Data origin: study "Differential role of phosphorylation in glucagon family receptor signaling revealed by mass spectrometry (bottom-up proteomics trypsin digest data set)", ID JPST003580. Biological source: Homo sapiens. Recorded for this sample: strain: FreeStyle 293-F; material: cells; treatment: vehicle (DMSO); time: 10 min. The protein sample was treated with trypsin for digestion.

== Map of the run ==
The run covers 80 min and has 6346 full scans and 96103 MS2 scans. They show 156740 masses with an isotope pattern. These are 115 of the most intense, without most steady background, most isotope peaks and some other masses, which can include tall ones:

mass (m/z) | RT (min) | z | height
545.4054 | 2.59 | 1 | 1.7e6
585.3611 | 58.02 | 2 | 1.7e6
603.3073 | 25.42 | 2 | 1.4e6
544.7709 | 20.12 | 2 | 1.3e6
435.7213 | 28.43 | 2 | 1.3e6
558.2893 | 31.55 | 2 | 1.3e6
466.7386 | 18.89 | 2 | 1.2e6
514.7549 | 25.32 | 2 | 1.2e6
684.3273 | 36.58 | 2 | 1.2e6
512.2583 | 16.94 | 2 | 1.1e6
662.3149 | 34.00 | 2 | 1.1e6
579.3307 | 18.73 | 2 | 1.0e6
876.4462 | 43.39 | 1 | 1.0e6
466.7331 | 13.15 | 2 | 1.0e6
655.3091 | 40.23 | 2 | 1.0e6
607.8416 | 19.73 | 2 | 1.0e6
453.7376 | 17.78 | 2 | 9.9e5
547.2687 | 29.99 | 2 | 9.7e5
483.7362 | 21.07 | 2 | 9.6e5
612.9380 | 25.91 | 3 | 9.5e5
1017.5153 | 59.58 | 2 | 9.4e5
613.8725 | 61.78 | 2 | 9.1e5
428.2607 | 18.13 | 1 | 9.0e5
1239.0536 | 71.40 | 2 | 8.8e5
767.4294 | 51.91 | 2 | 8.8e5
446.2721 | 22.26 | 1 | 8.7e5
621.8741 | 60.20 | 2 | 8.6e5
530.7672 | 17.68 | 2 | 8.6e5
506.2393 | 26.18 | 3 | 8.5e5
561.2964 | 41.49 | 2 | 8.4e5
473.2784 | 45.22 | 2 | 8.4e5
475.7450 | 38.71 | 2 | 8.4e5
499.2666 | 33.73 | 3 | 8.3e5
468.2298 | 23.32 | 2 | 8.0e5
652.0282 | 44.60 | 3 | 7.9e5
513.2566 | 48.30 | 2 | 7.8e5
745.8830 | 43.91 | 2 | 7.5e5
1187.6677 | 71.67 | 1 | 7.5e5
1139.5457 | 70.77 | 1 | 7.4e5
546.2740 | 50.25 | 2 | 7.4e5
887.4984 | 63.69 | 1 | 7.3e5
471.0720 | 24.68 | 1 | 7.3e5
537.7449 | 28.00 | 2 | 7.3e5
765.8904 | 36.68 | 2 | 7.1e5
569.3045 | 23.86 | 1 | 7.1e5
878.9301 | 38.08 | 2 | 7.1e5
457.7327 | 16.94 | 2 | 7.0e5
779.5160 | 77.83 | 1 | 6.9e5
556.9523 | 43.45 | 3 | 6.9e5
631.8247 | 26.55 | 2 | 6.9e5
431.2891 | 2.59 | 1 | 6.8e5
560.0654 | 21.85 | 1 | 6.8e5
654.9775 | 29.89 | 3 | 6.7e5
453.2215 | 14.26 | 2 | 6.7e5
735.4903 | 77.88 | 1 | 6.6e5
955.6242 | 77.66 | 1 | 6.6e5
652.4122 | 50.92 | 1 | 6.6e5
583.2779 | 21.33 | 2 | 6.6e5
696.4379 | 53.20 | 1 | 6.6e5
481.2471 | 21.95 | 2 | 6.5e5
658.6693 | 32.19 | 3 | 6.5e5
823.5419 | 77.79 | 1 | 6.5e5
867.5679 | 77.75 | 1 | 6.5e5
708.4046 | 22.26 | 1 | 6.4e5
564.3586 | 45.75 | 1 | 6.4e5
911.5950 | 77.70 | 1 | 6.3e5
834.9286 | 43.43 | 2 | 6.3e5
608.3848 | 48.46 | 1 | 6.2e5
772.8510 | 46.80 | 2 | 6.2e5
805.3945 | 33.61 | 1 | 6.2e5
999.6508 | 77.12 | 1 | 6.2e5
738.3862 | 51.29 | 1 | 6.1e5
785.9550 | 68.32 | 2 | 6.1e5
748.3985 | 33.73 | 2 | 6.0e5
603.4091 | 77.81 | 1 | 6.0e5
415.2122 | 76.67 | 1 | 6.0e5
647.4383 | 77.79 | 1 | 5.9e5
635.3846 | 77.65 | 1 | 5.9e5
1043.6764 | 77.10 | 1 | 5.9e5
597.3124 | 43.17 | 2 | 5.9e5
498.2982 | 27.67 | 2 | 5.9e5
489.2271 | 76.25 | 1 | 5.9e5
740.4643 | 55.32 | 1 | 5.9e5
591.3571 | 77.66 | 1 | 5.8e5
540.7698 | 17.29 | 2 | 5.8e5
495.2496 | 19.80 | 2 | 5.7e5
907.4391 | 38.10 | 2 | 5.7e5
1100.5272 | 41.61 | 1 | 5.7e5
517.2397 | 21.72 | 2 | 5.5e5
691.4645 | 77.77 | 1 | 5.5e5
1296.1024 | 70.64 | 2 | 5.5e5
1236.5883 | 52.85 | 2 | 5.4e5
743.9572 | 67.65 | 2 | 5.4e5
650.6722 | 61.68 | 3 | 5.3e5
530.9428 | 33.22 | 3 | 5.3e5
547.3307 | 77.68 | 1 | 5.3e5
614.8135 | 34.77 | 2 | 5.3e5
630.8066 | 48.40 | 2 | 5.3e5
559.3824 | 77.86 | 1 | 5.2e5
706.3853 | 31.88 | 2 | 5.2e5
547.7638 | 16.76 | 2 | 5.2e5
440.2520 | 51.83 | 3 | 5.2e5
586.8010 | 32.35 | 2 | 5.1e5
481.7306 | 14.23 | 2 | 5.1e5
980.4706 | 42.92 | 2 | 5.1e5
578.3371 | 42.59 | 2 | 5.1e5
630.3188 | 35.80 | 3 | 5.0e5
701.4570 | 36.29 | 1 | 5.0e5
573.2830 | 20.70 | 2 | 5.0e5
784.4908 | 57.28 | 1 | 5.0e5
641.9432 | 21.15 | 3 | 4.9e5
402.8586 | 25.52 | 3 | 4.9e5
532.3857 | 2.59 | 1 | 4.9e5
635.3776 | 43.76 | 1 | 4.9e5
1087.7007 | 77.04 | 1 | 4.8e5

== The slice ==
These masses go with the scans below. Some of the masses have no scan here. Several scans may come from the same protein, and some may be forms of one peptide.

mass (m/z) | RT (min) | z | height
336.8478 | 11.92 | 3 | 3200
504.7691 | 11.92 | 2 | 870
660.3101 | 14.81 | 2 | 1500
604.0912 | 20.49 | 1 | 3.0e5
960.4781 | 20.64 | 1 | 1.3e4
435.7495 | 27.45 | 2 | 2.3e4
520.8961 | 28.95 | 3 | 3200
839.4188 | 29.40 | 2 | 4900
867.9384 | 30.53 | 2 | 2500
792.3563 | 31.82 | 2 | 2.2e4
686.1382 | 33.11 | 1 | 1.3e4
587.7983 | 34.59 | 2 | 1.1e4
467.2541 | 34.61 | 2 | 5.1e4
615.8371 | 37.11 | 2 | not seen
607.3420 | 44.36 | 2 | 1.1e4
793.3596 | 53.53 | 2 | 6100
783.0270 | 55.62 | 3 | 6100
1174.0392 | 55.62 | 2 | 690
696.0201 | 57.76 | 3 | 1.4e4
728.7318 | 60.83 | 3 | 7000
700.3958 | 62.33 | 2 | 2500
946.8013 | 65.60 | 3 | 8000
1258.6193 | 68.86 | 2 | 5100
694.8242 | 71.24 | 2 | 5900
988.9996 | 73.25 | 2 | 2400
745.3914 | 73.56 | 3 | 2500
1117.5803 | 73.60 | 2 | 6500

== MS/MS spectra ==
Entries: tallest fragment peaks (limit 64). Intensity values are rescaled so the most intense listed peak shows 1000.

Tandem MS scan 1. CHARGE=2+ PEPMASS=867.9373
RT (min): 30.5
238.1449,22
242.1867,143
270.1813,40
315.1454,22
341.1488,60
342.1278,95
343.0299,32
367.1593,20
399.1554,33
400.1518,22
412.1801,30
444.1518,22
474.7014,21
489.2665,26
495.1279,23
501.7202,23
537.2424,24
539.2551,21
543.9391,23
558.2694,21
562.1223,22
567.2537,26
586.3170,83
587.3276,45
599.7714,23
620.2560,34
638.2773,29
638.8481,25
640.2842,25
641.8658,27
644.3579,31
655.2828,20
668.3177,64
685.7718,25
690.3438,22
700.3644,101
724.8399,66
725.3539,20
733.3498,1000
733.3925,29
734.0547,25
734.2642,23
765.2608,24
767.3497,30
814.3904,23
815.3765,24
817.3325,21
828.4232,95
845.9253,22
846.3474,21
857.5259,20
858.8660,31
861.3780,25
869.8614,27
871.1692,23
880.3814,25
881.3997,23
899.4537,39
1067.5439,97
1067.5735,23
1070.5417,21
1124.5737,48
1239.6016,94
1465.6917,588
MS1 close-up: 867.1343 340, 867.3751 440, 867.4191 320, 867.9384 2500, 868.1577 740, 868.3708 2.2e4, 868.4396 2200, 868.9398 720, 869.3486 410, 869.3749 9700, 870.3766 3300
Ranking:
  [Carbamidomethyl]-VIPEDGPAAQNPENVK, probability 0.70
Protein: 2-oxoglutarate dehydrogenase complex component E1 (OGDH, Q02218), if the peptide is right
Ion assignments: {"489.2665": "y4", "586.3170": "y5", "700.3644": "y6", "828.4232": "y7", "899.4537": "y8", "1067.5439": "y10", "1124.5737": "y11", "1239.6016": "y12", "1465.6917": "y14", "733.3498": "y14 2+", "270.1813": "b2", "668.3177": "b6", "724.8399": "y14-NH3 2+", "242.1867": "a2", "342.1278": "internal PED"}

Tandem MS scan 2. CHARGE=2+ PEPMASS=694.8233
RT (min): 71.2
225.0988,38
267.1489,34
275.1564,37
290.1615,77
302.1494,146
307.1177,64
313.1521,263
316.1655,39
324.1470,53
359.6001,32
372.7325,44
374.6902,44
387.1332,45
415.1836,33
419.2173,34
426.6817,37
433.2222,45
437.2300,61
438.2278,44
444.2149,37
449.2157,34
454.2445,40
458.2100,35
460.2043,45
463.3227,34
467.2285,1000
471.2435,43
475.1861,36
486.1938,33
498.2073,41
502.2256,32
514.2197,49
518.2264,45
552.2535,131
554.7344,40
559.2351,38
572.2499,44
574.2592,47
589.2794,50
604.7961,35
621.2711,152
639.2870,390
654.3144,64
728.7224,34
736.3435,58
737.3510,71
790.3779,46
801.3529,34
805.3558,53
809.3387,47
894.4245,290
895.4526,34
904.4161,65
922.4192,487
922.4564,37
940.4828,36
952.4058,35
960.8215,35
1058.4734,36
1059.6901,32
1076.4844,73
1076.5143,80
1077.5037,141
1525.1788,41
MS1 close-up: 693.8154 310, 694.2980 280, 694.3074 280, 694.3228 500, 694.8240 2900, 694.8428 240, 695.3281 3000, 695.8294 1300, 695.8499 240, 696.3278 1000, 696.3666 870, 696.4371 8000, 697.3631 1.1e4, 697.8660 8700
Ranking:
  HWLDSPWPGFF, probability 0.99
Protein: 2-oxoglutarate dehydrogenase complex component E1 (OGDH, Q02218) (or a close relative)
Ion assignments: {"313.1521": "y2", "467.2285": "y4", "952.4058": "y8", "324.1470": "b2", "437.2300": "b3", "552.2535": "b4", "639.2870": "b5", "736.3435": "b6", "922.4192": "b7", "1076.4844": "b9", "449.2157": "y4-H2O", "419.2173": "b3-H2O", "621.2711": "b5-H2O", "904.4161": "b7-H2O", "1058.4734": "b9-H2O", "894.4245": "a7", "302.1494": "internal PGF", "486.1938": "internal DSPW", "502.2256": "internal WLDS"}

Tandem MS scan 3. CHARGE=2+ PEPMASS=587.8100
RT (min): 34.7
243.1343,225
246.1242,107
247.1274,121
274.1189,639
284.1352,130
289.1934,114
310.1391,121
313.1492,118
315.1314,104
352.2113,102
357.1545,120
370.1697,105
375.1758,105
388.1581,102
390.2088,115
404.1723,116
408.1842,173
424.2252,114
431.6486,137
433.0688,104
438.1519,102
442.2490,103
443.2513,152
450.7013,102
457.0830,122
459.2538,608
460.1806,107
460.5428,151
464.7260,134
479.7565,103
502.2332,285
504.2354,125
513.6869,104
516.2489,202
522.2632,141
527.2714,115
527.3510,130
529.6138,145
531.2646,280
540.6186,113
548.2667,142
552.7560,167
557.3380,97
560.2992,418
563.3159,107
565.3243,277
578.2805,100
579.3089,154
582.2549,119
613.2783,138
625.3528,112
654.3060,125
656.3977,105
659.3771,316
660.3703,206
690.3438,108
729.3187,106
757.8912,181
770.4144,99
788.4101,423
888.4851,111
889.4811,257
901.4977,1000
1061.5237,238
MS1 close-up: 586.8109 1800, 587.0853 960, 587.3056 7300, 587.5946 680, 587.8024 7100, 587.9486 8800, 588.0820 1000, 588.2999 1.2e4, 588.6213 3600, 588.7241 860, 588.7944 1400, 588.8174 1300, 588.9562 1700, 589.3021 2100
Ranking:
  LC[Carbamidomethyl]IEVTPQSK, probability 0.99
Protein: ATP-binding cassette sub-family E member 1 (ABCE1, P61221)
Ion assignments: {"459.2538": "y4", "560.2992": "y5", "659.3771": "y6", "788.4101": "y7", "901.4977": "y8", "1061.5237": "y9", "531.2646": "y9 2+", "274.1189": "b2", "516.2489": "b4", "442.2490": "y8-H2O 2+", "522.2632": "y9-H2O 2+", "246.1242": "a2", "243.1343": "internal IE", "313.1492": "internal PQS", "502.2332": "internal C[Carbamidomethyl]IEV"}

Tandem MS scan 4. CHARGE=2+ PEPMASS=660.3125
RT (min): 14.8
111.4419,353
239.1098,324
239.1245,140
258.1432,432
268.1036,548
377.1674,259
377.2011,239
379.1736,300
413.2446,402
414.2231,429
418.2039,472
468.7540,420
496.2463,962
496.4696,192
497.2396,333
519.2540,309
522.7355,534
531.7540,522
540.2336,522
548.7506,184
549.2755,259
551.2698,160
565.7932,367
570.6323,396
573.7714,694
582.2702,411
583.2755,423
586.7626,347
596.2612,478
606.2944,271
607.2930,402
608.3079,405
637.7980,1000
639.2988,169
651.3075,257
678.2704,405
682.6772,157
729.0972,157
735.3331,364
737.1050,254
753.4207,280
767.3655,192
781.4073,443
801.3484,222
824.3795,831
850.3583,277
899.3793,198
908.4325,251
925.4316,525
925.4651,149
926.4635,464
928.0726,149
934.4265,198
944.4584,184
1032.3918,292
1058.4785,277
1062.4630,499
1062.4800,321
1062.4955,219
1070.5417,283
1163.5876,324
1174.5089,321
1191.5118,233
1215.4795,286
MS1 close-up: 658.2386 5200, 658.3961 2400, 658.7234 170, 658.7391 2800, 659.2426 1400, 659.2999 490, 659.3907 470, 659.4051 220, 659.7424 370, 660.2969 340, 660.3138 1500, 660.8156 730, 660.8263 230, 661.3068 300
Ranking:
  [Carbamidomethyl]-VTHTGQVYDDK, probability 0.85
Protein: NADH dehydrogenase [ubiquinone] iron-sulfur protein 6, mitochondrial (NDUFS6, O75380)
Ion assignments: {"377.1674": "y3", "540.2336": "y4", "639.2988": "y5", "767.3655": "y6", "824.3795": "y7", "925.4316": "y8", "1062.4800": "y9", "531.7540": "y9 2+", "582.2702": "y10 2+", "258.1432": "b2", "496.2463": "b4", "1058.4785": "b9", "522.7355": "y9-H2O 2+", "925.4651": "b8-H2O", "651.3075": "prec-H2O 2+"}

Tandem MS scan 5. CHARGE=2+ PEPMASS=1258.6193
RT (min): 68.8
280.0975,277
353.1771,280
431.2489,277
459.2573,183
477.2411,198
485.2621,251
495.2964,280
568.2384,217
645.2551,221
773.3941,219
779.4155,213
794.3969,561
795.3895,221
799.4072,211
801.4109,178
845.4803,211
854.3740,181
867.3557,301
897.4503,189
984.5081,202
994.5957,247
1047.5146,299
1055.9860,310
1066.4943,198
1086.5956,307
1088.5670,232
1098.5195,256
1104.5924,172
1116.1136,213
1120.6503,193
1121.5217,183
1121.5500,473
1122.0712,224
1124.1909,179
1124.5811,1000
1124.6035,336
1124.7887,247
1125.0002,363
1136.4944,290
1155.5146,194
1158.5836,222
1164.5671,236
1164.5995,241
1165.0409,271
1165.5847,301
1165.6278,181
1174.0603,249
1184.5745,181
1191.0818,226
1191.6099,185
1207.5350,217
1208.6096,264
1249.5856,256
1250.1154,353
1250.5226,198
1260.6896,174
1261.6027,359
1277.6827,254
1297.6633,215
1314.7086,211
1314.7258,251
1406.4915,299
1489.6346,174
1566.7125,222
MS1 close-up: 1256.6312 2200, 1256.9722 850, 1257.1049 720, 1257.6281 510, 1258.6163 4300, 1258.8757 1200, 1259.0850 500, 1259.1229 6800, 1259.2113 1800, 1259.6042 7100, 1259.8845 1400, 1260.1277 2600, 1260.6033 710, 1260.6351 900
Ranking:
  SISHYHETLGEALQGVELEFSGL, probability 0.40
Protein: Transmembrane 9 superfamily member 3 (TM9SF3, Q9HD45), if the peptide is right
Ion assignments: {"794.3969": "y7", "1191.6099": "y11", "1158.5836": "y21 2+", "854.3740": "b7", "1047.5146": "b19 2+", "1164.5671": "b21 2+", "1184.5745": "b22-NH3 2+", "1250.1154": "prec-NH3 2+"}

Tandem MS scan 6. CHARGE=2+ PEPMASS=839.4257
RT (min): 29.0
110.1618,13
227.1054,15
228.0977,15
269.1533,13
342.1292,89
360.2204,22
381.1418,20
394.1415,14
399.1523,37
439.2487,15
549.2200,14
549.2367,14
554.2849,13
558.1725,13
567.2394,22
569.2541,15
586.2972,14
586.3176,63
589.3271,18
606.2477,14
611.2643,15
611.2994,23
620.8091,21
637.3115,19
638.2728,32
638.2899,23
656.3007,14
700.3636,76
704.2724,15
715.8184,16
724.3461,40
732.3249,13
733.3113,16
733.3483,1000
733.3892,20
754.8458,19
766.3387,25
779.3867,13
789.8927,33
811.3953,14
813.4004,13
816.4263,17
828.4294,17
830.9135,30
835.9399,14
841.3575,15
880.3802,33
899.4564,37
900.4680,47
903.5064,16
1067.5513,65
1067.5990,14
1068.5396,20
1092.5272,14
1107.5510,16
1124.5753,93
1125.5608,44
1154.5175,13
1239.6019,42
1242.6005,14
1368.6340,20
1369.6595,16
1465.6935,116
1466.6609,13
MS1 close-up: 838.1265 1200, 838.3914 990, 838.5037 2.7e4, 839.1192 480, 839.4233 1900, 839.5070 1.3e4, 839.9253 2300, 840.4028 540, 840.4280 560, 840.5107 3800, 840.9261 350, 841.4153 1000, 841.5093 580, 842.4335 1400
Ranking:
  VIPEDGPAAQNPENVK, probability 0.99
Protein: 2-oxoglutarate dehydrogenase complex component E1 (OGDH, Q02218)
Ion assignments: {"360.2204": "y3", "586.3176": "y5", "700.3636": "y6", "828.4294": "y7", "899.4564": "y8", "1067.5513": "y10", "1124.5753": "y11", "1239.6019": "y12", "1368.6340": "y13", "1465.6935": "y14", "733.3483": "y14 2+", "789.8927": "y15 2+", "439.2487": "b4", "554.2849": "b5", "611.2994": "b6", "779.3867": "b8", "1092.5272": "b11", "811.3953": "y7-NH3", "1107.5510": "y11-NH3", "724.3461": "y14-H2O 2+", "830.9135": "prec-NH3 2+", "342.1292": "internal PED", "399.1523": "internal PEDG", "567.2394": "internal PEDGPA"}

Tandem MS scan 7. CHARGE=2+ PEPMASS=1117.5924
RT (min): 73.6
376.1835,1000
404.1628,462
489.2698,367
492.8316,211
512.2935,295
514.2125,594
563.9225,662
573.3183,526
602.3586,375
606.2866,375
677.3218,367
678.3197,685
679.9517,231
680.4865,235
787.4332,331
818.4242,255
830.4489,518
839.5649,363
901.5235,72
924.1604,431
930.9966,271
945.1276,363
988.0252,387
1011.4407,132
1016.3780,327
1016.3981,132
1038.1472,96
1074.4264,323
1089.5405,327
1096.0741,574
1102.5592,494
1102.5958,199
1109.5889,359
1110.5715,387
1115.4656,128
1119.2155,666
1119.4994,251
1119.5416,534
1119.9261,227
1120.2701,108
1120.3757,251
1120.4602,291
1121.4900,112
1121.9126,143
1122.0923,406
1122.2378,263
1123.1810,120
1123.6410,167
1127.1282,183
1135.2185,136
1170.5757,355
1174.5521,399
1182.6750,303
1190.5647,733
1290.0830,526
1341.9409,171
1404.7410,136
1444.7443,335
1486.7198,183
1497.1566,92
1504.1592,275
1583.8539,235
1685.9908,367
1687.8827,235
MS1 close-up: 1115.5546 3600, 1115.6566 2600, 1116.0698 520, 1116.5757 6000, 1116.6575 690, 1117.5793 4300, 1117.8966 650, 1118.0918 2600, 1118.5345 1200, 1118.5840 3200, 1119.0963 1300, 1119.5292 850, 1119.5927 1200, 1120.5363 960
Ranking:
  FIDILLDTIRDEIAGC[Carbamidomethyl]IEK, probability 0.90
Protein: 26S proteasome non-ATPase regulatory subunit 8 (PSMD8, P48556)
Ion assignments: {"606.2866": "y5", "677.3218": "y6", "1190.5647": "y10", "1404.7410": "y12", "376.1835": "b3", "489.2698": "b4", "602.3586": "b5", "830.4489": "b7", "1444.7443": "b12", "1182.6750": "b10-H2O"}

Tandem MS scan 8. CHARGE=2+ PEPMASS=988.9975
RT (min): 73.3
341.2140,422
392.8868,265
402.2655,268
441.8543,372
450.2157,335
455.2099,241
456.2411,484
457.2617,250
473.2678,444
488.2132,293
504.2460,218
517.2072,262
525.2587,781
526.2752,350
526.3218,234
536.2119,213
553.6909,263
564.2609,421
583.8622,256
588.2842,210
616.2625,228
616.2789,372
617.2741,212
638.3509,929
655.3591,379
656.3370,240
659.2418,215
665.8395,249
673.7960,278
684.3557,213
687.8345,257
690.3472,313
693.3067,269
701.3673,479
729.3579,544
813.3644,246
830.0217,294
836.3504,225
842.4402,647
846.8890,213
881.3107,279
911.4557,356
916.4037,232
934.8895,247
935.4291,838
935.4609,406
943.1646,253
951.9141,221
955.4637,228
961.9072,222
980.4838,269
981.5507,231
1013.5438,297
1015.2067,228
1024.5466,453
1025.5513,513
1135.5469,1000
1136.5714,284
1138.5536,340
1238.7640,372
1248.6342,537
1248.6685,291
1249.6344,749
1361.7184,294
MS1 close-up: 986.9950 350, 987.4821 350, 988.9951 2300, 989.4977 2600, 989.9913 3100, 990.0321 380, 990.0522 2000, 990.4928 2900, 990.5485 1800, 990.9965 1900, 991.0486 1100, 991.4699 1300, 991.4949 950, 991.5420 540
Ranking:
  [Carbamidomethyl]-AIVDC[Carbamidomethyl]IISIIEENSESK, probability 0.75
Protein: Coatomer subunit gamma-1 (COPG1, Q9Y678), if the peptide is right
Ion assignments: {"450.2157": "y4", "564.2609": "y5", "693.3067": "y6", "935.4291": "y8", "1135.5469": "y10", "1248.6342": "y11", "1361.7184": "y12", "341.2140": "b3", "456.2411": "b4", "616.2789": "b5", "729.3579": "b6", "842.4402": "b7", "911.4557": "b8-H2O", "1024.5466": "b9-H2O", "701.3673": "a6", "980.4838": "prec-NH3 2+", "488.2132": "internal IVDC[Carbamidomethyl]", "1025.5513": "b9-H2O isotope", "1249.6344": "y11 isotope"}

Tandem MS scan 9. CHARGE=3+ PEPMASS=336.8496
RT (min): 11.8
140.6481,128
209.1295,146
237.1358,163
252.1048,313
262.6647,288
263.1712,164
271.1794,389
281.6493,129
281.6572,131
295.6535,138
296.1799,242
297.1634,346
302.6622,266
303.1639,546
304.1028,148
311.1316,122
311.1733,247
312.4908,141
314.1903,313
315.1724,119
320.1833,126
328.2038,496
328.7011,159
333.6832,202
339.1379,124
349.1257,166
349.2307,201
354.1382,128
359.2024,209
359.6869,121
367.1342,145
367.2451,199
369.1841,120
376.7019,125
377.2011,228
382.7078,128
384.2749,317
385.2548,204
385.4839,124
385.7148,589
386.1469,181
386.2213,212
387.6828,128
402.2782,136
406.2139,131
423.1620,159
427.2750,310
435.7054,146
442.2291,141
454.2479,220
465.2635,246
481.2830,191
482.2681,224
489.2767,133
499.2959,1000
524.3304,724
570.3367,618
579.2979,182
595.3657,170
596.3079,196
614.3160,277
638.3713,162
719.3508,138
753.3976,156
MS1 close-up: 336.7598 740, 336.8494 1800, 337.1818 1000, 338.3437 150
Ranking:
  THDNPLRR, probability 0.98
Protein: Sarcoplasmic/endoplasmic reticulum calcium ATPase 2 (ATP2A2, P16615)
Ion assignments: {"271.1794": "y4 2+", "328.2038": "y5 2+", "385.7148": "y6 2+", "454.2479": "y7 2+", "303.1639": "y7 3+", "354.1382": "b3", "314.1903": "y2-NH3", "427.2750": "y3-NH3", "524.3304": "y4-NH3", "262.6647": "y4-NH3 2+", "638.3713": "y5-NH3", "753.3976": "y6-NH3", "377.2011": "y6-NH3 2+", "367.1342": "internal HDN", "367.2451": "internal PLR", "481.2830": "internal NPLR"}

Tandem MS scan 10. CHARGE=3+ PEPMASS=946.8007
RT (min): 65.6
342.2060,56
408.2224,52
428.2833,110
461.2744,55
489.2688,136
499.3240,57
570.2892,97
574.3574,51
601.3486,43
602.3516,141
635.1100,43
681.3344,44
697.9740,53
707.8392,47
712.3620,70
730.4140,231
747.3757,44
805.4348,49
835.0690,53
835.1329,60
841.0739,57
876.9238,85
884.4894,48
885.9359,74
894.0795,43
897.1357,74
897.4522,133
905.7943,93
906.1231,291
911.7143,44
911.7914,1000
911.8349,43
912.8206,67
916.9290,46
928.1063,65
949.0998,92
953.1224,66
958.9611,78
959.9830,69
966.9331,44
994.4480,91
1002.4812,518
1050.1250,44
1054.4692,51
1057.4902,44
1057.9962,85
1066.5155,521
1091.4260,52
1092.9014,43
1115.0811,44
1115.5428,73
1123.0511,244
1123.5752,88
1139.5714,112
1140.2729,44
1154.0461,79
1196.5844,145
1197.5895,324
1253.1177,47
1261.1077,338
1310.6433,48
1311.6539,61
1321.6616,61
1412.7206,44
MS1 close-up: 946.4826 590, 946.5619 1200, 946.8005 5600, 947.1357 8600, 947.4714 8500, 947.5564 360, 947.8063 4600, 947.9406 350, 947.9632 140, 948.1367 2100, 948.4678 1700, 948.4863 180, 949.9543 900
Ranking:
  IVEFLQSFDEITAM[Carbamidomethyl]TGDGVNDAPALK, probability 0.15
  IVEFLQSFDEITAMTGD[Carbamidomethyl]GVNDAPALK, probability 0.15
  IVEFLQSFDEITAMTGDGVND[Carbamidomethyl]APALK, probability 0.05
The fragments leave the site open.
Protein: Sarcoplasmic/endoplasmic reticulum calcium ATPase 2 (ATP2A2, P16615), if the peptide is right
Ion assignments (best match): {"428.2833": "y4", "499.3240": "y5", "884.4894": "y9", "342.2060": "b3", "489.2688": "b4", "602.3516": "b5", "730.4140": "b6", "1321.6616": "b11", "1139.5714": "y12-H2O", "570.2892": "y12-H2O 2+", "1002.4812": "y19-H2O 2+", "461.2744": "a4", "574.3574": "a5"}

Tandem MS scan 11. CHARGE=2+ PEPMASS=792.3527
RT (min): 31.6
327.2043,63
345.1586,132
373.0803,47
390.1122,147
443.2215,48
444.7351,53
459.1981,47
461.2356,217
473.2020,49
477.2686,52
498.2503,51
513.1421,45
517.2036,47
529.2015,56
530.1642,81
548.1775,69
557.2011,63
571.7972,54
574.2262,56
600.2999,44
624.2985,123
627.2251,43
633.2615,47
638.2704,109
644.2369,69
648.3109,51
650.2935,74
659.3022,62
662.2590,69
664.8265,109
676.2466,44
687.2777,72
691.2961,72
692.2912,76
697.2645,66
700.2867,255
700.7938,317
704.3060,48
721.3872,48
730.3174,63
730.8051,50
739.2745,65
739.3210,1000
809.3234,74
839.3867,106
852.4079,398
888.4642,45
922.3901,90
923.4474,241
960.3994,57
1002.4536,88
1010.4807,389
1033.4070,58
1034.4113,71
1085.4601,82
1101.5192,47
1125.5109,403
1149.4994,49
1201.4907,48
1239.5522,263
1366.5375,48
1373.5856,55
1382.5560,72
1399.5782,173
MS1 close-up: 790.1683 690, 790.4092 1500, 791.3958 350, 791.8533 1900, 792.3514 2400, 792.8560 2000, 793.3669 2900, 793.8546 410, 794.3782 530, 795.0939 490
Ranking:
  ALC[Carbamidomethyl]NDSALDYNEAK, probability 0.99
Protein: Sarcoplasmic/endoplasmic reticulum calcium ATPase 2 (ATP2A2, P16615) (or a close relative)
Ion assignments: {"461.2356": "y4", "624.2985": "y5", "739.3210": "y6", "852.4079": "y7", "923.4474": "y8", "1010.4807": "y9", "1125.5109": "y10", "1239.5522": "y11", "1399.5782": "y12", "700.2867": "y12 2+", "345.1586": "b3", "459.1981": "b4", "574.2262": "b5", "960.3994": "b9", "1366.5375": "b12", "443.2215": "y4-H2O", "1382.5560": "y12-NH3", "691.2961": "y12-H2O 2+", "557.2011": "b5-NH3", "644.2369": "b6-NH3", "700.7938": "y12 2+ isotope"}

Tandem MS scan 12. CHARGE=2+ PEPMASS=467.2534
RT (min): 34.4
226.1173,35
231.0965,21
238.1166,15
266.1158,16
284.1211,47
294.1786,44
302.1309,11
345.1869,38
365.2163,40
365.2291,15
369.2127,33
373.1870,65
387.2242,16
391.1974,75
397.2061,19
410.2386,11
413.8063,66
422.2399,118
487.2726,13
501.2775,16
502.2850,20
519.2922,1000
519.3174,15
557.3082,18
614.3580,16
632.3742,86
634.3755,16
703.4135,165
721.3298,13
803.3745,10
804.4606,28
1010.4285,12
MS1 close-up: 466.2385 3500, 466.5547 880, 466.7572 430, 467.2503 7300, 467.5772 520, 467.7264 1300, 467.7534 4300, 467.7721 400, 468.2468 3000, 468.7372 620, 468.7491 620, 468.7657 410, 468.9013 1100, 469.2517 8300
Ranking:
  TEALSREK, probability 0.85
Protein: Centrosomal protein of 85 kDa (CEP85, Q6P2H3)
Ion assignments: {"519.2922": "y4", "632.3742": "y5", "703.4135": "y6", "231.0965": "b2", "302.1309": "b3", "501.2775": "y4-H2O", "614.3580": "y5-H2O", "284.1211": "b3-H2O", "397.2061": "b4-H2O", "373.1870": "internal SRE"}

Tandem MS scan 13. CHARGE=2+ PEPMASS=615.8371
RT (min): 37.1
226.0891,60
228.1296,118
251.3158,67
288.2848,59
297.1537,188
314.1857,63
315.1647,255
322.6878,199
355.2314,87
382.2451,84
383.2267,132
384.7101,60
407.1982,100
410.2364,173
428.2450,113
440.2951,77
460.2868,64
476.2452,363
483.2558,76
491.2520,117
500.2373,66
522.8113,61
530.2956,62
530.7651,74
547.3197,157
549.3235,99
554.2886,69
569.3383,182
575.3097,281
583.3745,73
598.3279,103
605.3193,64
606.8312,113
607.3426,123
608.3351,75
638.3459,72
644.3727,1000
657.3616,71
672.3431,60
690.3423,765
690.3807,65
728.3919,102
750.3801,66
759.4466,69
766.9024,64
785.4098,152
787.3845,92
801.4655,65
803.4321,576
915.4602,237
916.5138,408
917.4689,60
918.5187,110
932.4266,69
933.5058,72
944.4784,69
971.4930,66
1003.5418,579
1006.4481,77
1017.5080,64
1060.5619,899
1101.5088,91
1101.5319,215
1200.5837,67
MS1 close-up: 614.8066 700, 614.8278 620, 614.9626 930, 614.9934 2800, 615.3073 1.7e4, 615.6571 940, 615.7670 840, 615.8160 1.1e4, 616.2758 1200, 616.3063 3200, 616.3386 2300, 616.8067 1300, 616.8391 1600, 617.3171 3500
Ranking:
  LNSIKD[Carbamidomethyl]VEQK, probability 0.25
  LNSIK[Carbamidomethyl]DVEQK, probability 0.10
The fragments leave the site open.
Protein: ATP-binding cassette sub-family E member 1 (ABCE1, P61221), if the peptide is right
Ion assignments (best match): {"803.4321": "y6", "916.5138": "y7", "1003.5418": "y8", "315.1647": "b3", "428.2450": "b4", "728.3919": "b6", "785.4098": "y6-H2O", "297.1537": "b3-H2O", "410.2364": "b4-H2O", "606.8312": "prec-H2O 2+"}

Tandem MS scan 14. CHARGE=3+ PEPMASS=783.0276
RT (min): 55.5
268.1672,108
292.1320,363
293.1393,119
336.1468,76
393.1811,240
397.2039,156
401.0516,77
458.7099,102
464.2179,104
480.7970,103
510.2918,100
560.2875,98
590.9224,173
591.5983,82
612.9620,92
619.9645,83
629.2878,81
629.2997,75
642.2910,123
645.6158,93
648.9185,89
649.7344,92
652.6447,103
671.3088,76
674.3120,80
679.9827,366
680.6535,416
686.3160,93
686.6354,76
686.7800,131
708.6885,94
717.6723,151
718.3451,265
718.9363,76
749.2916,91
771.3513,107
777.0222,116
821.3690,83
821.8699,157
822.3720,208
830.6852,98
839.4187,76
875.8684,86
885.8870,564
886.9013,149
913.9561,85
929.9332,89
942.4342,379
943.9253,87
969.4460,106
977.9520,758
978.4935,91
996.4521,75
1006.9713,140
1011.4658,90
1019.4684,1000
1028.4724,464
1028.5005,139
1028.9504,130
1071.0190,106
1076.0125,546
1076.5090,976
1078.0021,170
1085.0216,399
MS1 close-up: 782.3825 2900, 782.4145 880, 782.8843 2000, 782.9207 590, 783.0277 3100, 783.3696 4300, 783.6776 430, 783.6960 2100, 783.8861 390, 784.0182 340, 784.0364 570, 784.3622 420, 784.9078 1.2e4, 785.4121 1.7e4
Ranking:
  DDKPVNC[Carbamidomethyl]HQYDGLVELATIC[Carbamidomethyl], probability 0.90
Protein: Sarcoplasmic/endoplasmic reticulum calcium ATPase 2 (ATP2A2, P16615)
Ion assignments: {"292.1320": "y2", "393.1811": "y3", "464.2179": "y4", "686.7800": "b11 2+", "821.3690": "b14 2+", "885.8870": "b15 2+", "942.4342": "b16 2+", "977.9520": "b17 2+", "1028.4724": "b18 2+", "1085.0216": "b19 2+", "969.4460": "b17-NH3 2+", "1019.4684": "b18-H2O 2+", "1076.0125": "b19-H2O 2+", "1076.5090": "b19-NH3 2+", "777.0222": "prec-H2O 3+", "821.8699": "b14 2+ isotope", "822.3720": "b14 2+ 2nd isotope"}

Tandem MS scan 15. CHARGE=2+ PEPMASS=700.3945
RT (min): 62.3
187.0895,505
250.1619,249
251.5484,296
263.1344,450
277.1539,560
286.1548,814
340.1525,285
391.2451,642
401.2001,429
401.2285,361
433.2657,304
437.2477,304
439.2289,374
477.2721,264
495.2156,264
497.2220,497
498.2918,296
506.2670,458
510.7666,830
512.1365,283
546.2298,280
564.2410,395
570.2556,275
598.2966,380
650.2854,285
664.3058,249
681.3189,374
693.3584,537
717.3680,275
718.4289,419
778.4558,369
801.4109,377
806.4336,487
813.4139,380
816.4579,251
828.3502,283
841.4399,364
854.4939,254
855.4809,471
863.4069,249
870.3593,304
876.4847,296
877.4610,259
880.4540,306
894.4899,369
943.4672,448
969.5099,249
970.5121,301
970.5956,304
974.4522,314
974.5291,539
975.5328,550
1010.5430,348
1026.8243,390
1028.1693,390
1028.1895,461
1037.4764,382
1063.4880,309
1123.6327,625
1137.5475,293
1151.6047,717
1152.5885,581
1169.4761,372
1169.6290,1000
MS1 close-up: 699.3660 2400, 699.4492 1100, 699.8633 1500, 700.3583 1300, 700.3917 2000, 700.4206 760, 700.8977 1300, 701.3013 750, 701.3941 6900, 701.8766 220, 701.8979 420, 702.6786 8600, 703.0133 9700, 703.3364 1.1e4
Ranking:
  YIIVVEHDLSVL, probability 0.60
Protein: ATP-binding cassette sub-family E member 1 (ABCE1, P61221), if the peptide is right
Ion assignments: {"1010.5430": "y9", "1123.6327": "y10", "277.1539": "b2", "854.4939": "b7", "969.5099": "b8", "1169.6290": "b10", "1151.6047": "b10-H2O", "970.5121": "b8 isotope"}

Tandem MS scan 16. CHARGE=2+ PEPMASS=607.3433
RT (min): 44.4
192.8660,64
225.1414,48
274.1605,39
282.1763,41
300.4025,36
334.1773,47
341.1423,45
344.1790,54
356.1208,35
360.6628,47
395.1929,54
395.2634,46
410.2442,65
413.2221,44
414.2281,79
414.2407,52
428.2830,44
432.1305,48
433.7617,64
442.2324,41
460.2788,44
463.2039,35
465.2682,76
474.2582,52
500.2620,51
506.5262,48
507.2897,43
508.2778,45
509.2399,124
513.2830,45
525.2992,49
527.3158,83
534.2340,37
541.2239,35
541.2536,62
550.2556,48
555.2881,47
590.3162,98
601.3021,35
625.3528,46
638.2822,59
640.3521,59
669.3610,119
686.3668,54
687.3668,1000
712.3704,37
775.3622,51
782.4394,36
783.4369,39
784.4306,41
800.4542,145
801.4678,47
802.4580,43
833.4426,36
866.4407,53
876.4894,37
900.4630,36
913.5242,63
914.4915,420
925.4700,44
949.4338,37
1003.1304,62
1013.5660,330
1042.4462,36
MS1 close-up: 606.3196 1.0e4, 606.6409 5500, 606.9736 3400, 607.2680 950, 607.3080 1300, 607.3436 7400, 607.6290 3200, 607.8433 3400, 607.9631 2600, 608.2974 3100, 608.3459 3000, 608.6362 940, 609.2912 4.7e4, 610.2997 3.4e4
Ranking:
  SIVNLPSNLEK, probability 0.99
Protein: ATP-binding cassette sub-family E member 1 (ABCE1, P61221)
Ion assignments: {"590.3162": "y5", "687.3668": "y6", "800.4542": "y7", "914.4915": "y8", "1013.5660": "y9", "507.2897": "y9 2+", "414.2407": "b4", "527.3158": "b5", "669.3610": "y6-H2O", "782.4394": "y7-H2O", "783.4369": "y7-NH3", "282.1763": "b3-H2O"}

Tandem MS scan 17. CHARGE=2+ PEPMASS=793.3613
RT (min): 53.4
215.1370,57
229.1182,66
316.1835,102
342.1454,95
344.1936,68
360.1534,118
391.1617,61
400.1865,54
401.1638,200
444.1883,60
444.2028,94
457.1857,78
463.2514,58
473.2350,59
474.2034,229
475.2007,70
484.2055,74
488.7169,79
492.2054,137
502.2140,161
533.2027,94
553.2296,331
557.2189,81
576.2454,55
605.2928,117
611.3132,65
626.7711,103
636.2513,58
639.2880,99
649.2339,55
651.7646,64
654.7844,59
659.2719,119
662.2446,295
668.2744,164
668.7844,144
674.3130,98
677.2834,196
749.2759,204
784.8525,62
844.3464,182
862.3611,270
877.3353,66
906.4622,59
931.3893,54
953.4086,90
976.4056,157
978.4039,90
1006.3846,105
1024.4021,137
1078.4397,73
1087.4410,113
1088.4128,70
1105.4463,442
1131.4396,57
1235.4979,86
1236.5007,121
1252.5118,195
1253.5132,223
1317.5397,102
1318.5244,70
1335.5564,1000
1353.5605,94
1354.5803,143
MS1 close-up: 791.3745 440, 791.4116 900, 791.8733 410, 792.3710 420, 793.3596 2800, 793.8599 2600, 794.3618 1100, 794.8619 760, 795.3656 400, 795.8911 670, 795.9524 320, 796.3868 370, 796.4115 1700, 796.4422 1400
Ranking:
  VEGDTC[Carbamidomethyl]SLNEFTIT, probability 0.99
Protein: Sarcoplasmic/endoplasmic reticulum calcium ATPase 2 (ATP2A2, P16615)
Ion assignments: {"229.1182": "b2", "401.1638": "b4", "502.2140": "b5", "662.2446": "b6", "749.2759": "b7", "862.3611": "b8", "976.4056": "b9", "1105.4463": "b10", "1252.5118": "b11", "1353.5605": "b12", "215.1370": "y2-H2O", "316.1835": "y3-H2O", "463.2514": "y4-H2O", "906.4622": "y8-H2O", "484.2055": "b5-H2O", "844.3464": "b8-H2O", "1087.4410": "b10-H2O", "1088.4128": "b10-NH3", "1235.4979": "b11-NH3", "1335.5564": "b12-H2O", "391.1617": "internal NEF", "492.2054": "internal NEFT", "1236.5007": "b11-NH3 isotope", "1253.5132": "b11 isotope"}

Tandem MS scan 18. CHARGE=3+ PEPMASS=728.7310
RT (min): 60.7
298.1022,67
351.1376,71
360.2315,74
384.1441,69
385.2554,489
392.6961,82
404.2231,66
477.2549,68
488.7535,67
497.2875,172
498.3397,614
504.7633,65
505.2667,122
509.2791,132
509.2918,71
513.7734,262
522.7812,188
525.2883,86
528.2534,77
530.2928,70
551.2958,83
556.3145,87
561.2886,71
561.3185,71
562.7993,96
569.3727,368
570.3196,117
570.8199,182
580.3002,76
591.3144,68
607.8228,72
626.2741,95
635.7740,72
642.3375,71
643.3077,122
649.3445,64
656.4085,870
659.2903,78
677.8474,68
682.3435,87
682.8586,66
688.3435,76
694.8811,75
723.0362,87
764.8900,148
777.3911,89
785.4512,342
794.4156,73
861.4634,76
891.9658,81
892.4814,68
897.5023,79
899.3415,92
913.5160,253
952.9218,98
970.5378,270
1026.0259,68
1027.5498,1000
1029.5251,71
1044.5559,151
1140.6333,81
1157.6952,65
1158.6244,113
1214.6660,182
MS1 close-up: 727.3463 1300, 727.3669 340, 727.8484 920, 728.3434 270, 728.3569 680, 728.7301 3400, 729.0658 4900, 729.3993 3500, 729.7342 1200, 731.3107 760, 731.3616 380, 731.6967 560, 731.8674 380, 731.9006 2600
Ranking:
  VFHLPTTTFIGGQESALPLR, probability 0.99
Protein: 2-oxoglutarate dehydrogenase complex component E1 (OGDH, Q02218)
Ion assignments: {"385.2554": "y3", "498.3397": "y4", "569.3727": "y5", "656.4085": "y6", "785.4512": "y7", "913.5160": "y8", "970.5378": "y9", "1027.5498": "y10", "1140.6333": "y11", "570.8199": "y11 2+", "694.8811": "y13 2+", "497.2875": "b4", "1044.5559": "b9", "522.7812": "b9 2+", "1214.6660": "b11", "607.8228": "b11 2+", "764.8900": "b14 2+", "477.2549": "y9-NH3 2+", "505.2667": "y10-H2O 2+", "892.4814": "y17-NH3 2+", "513.7734": "b9-H2O 2+", "570.3196": "b10-H2O 2+", "891.9658": "b17-NH3 2+"}

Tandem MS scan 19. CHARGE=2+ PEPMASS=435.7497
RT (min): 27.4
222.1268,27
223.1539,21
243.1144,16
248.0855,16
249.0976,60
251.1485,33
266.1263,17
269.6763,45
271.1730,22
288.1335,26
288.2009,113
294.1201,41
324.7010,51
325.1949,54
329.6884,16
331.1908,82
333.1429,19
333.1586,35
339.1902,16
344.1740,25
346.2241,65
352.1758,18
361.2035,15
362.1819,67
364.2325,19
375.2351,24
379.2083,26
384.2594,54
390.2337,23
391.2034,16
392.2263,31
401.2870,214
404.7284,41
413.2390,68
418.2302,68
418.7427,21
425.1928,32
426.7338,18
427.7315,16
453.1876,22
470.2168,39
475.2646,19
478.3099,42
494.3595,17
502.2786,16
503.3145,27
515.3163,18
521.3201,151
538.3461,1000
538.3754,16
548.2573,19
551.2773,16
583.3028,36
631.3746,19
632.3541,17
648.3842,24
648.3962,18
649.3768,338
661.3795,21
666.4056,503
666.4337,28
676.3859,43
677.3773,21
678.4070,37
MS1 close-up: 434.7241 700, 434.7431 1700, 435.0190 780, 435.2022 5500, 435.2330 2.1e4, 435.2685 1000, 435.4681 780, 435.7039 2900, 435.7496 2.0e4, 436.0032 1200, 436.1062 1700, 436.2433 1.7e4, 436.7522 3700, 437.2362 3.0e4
Ranking: no peptide assigned

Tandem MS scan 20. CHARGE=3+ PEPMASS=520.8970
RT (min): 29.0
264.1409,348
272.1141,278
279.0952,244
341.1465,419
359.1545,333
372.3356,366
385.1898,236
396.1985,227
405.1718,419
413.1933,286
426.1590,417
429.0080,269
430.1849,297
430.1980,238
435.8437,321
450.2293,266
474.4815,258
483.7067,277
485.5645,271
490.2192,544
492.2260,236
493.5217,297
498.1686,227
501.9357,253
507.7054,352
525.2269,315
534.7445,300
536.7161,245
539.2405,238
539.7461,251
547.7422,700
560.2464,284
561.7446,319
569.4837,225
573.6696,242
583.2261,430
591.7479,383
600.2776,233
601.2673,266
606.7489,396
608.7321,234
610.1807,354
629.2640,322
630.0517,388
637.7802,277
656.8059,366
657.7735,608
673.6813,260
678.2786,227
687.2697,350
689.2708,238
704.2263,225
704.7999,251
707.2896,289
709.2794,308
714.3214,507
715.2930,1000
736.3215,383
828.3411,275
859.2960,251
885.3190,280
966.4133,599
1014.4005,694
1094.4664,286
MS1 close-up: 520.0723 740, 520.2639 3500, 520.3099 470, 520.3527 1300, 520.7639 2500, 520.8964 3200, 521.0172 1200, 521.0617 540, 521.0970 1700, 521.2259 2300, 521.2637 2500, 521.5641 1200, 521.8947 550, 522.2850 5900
Ranking:
  DDKPVNC[Carbamidomethyl]HQYDGL, probability 0.45
Protein: Sarcoplasmic/endoplasmic reticulum calcium ATPase 2 (ATP2A2, P16615), if the peptide is right
Ion assignments: {"359.1545": "b3", "966.4133": "b8", "483.7067": "b8 2+", "1094.4664": "b9", "547.7422": "b9 2+", "629.2640": "b10 2+", "715.2930": "b12 2+", "714.3214": "y6-H2O", "656.8059": "y11-H2O 2+", "341.1465": "b3-H2O", "678.2786": "b11-NH3 2+", "736.3215": "internal PVNC[Carbamidomethyl]HQ"}

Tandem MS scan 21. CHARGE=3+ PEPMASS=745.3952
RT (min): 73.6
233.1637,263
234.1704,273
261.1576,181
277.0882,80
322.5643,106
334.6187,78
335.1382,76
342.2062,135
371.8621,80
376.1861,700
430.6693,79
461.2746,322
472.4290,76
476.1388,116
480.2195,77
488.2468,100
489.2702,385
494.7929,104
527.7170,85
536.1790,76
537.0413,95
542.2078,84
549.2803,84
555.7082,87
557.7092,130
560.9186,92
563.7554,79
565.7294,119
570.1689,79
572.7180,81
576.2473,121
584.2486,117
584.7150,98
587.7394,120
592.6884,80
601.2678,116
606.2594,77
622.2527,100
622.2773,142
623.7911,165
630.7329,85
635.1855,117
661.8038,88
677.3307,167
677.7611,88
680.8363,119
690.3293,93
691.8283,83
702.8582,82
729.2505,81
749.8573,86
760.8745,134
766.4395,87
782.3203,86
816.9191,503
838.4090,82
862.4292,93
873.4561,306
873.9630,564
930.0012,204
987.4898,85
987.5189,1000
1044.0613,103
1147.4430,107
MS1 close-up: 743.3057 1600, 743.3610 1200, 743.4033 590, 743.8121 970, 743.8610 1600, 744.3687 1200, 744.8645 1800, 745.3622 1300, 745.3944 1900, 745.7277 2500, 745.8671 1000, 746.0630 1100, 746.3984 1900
Same neutral mass as scan 7, at another charge and at about the same time. The peaks in common include that scan's b3, b4 and y6.
Ranking:
  FIDILLDTIRDEIAGC[Carbamidomethyl]IEK, probability 0.90
Protein: 26S proteasome non-ATPase regulatory subunit 8 (PSMD8, P48556)
Ion assignments: {"549.2803": "y4", "677.3307": "y6", "702.8582": "y12 2+", "816.9191": "y14 2+", "873.4561": "y15 2+", "930.0012": "y16 2+", "987.5189": "y17 2+", "1044.0613": "y18 2+", "261.1576": "b2", "376.1861": "b3", "489.2702": "b4", "233.1637": "a2", "461.2746": "a4", "873.9630": "y15 2+ isotope"}

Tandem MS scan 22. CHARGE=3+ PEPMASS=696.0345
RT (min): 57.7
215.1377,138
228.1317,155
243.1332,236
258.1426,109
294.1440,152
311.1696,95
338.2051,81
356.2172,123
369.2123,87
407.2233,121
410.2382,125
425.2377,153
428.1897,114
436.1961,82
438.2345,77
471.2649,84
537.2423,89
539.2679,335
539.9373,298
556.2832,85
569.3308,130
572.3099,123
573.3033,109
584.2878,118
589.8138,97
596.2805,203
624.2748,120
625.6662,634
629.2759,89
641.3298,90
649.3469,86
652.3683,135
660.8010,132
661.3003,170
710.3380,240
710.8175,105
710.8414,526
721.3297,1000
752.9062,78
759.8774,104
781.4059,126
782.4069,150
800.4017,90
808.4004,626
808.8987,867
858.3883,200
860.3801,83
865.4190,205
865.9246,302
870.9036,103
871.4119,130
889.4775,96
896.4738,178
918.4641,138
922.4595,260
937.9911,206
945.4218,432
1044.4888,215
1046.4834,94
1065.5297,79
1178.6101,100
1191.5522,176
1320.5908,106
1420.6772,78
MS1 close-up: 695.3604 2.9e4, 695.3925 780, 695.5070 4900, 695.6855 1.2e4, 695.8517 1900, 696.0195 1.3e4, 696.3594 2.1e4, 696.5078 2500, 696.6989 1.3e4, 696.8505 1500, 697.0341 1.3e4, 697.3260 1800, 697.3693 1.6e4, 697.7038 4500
Ranking:
  KYSFHKNIVSFYGAFFK isolated at M+3, probability 0.30
  KEWSGLLEELARNGQIDK, probability 0.10
More than one peptide fits the precursor and some of the fragments.
Protein: Nik-related protein kinase (NRK, Q7Z2Y5), if the peptide is right
Ion assignments (best match): {"1065.5297": "y9", "1178.6101": "y10", "589.8138": "y10 2+", "896.4738": "y15 2+"}

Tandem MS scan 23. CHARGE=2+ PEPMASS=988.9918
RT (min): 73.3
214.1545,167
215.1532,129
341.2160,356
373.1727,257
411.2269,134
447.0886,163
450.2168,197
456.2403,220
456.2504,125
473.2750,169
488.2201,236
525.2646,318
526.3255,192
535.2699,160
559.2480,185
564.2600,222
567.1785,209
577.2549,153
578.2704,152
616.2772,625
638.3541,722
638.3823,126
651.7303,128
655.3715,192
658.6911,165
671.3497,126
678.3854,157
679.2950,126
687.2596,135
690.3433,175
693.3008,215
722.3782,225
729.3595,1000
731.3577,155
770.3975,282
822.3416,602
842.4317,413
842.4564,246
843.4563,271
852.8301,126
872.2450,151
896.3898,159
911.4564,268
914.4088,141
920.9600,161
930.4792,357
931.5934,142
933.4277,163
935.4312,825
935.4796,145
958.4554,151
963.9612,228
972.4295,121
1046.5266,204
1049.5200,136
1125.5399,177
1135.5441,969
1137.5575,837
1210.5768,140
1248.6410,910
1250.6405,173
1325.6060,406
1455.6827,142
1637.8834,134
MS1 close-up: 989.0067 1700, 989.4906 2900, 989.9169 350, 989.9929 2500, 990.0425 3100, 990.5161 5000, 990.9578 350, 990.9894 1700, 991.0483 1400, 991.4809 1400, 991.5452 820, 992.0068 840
Ranking:
  [Carbamidomethyl]-AIVDC[Carbamidomethyl]IISIIEENSESK, probability 0.75
Protein: Coatomer subunit gamma-1 (COPG1, Q9Y678), if the peptide is right
Ion assignments: {"450.2168": "y4", "564.2600": "y5", "693.3008": "y6", "822.3416": "y7", "935.4312": "y8", "1135.5441": "y10", "1248.6410": "y11", "341.2160": "b3", "456.2403": "b4", "616.2772": "b5", "729.3595": "b6", "842.4317": "b7", "911.4564": "b8-H2O", "214.1545": "a2"}

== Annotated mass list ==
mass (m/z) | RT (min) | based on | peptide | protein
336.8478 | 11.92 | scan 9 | THDNPLRR | ATP2A2
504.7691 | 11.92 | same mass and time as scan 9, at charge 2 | THDNPLRR | ATP2A2
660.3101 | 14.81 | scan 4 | [Carbamidomethyl]-VTHTGQVYDDK | NDUFS6
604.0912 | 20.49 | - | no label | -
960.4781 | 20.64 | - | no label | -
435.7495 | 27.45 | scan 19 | no label | -
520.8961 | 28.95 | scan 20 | DDKPVNC[Carbamidomethyl]HQYDGL (only a guess) | ATP2A2, if the peptide is right
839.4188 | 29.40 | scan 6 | VIPEDGPAAQNPENVK | OGDH
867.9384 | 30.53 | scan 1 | [Carbamidomethyl]-VIPEDGPAAQNPENVK (uncertain) | OGDH, if the peptide is right
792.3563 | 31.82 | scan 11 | ALC[Carbamidomethyl]NDSALDYNEAK | ATP2A2 (or a close relative)
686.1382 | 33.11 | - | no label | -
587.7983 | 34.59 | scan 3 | LC[Carbamidomethyl]IEVTPQSK | ABCE1
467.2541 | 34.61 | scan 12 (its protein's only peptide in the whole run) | TEALSREK | CEP85 (rests on one peptide)
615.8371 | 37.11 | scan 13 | LNSIKD[Carbamidomethyl]VEQK (only a guess) | ABCE1, if the peptide is right
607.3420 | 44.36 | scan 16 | SIVNLPSNLEK | ABCE1
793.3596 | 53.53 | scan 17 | VEGDTC[Carbamidomethyl]SLNEFTIT | ATP2A2
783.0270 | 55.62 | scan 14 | DDKPVNC[Carbamidomethyl]HQYDGLVELATIC[Carbamidomethyl] | ATP2A2
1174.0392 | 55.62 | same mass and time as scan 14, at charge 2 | DDKPVNC[Carbamidomethyl]HQYDGLVELATIC[Carbamidomethyl] | ATP2A2
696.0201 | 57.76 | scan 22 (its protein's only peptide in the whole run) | KYSFHKNIVSFYGAFFK isolated at M+3 (only a guess) | NRK, if the peptide is right (rests on one peptide)
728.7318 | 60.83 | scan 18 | VFHLPTTTFIGGQESALPLR | OGDH
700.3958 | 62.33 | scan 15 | YIIVVEHDLSVL (uncertain) | ABCE1, if the peptide is right
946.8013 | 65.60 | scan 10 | IVEFLQSFDEITAM[Carbamidomethyl]TGDGVNDAPALK (only a guess) | ATP2A2, if the peptide is right
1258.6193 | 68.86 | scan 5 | SISHYHETLGEALQGVELEFSGL (only a guess) | TM9SF3, if the peptide is right
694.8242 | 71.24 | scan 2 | HWLDSPWPGFF | OGDH (or a close relative)
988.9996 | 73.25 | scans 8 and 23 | [Carbamidomethyl]-AIVDC[Carbamidomethyl]IISIIEENSESK (uncertain) | COPG1, if the peptide is right
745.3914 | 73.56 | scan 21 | FIDILLDTIRDEIAGC[Carbamidomethyl]IEK | PSMD8
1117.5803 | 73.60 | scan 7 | FIDILLDTIRDEIAGC[Carbamidomethyl]IEK | PSMD8

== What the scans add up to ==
- Scans 2, 6 and 18: 3 peptides of 2-oxoglutarate dehydrogenase complex component E1 (OGDH, Q02218). These scans cover residues 185-204, 583-593 and 884-899 of its 1023 residues. 1 of the peptides could also come from a close relative. Scan 1 may belong here too.
- Scans 3 and 16: 2 peptides of ATP-binding cassette sub-family E member 1 (ABCE1, P61221). These scans cover residues 37-46 and 71-81 of its 599 residues. Scans 13 and 15 may belong here too.
- Scans 9, 11, 14 and 17: 4 peptides of Sarcoplasmic/endoplasmic reticulum calcium ATPase 2 (ATP2A2, P16615). These scans cover residues 372-385, 398-431 and 565-572 of its 1042 residues. 1 of the peptides could also come from a close relative. Scans 10 and 20 may belong here too.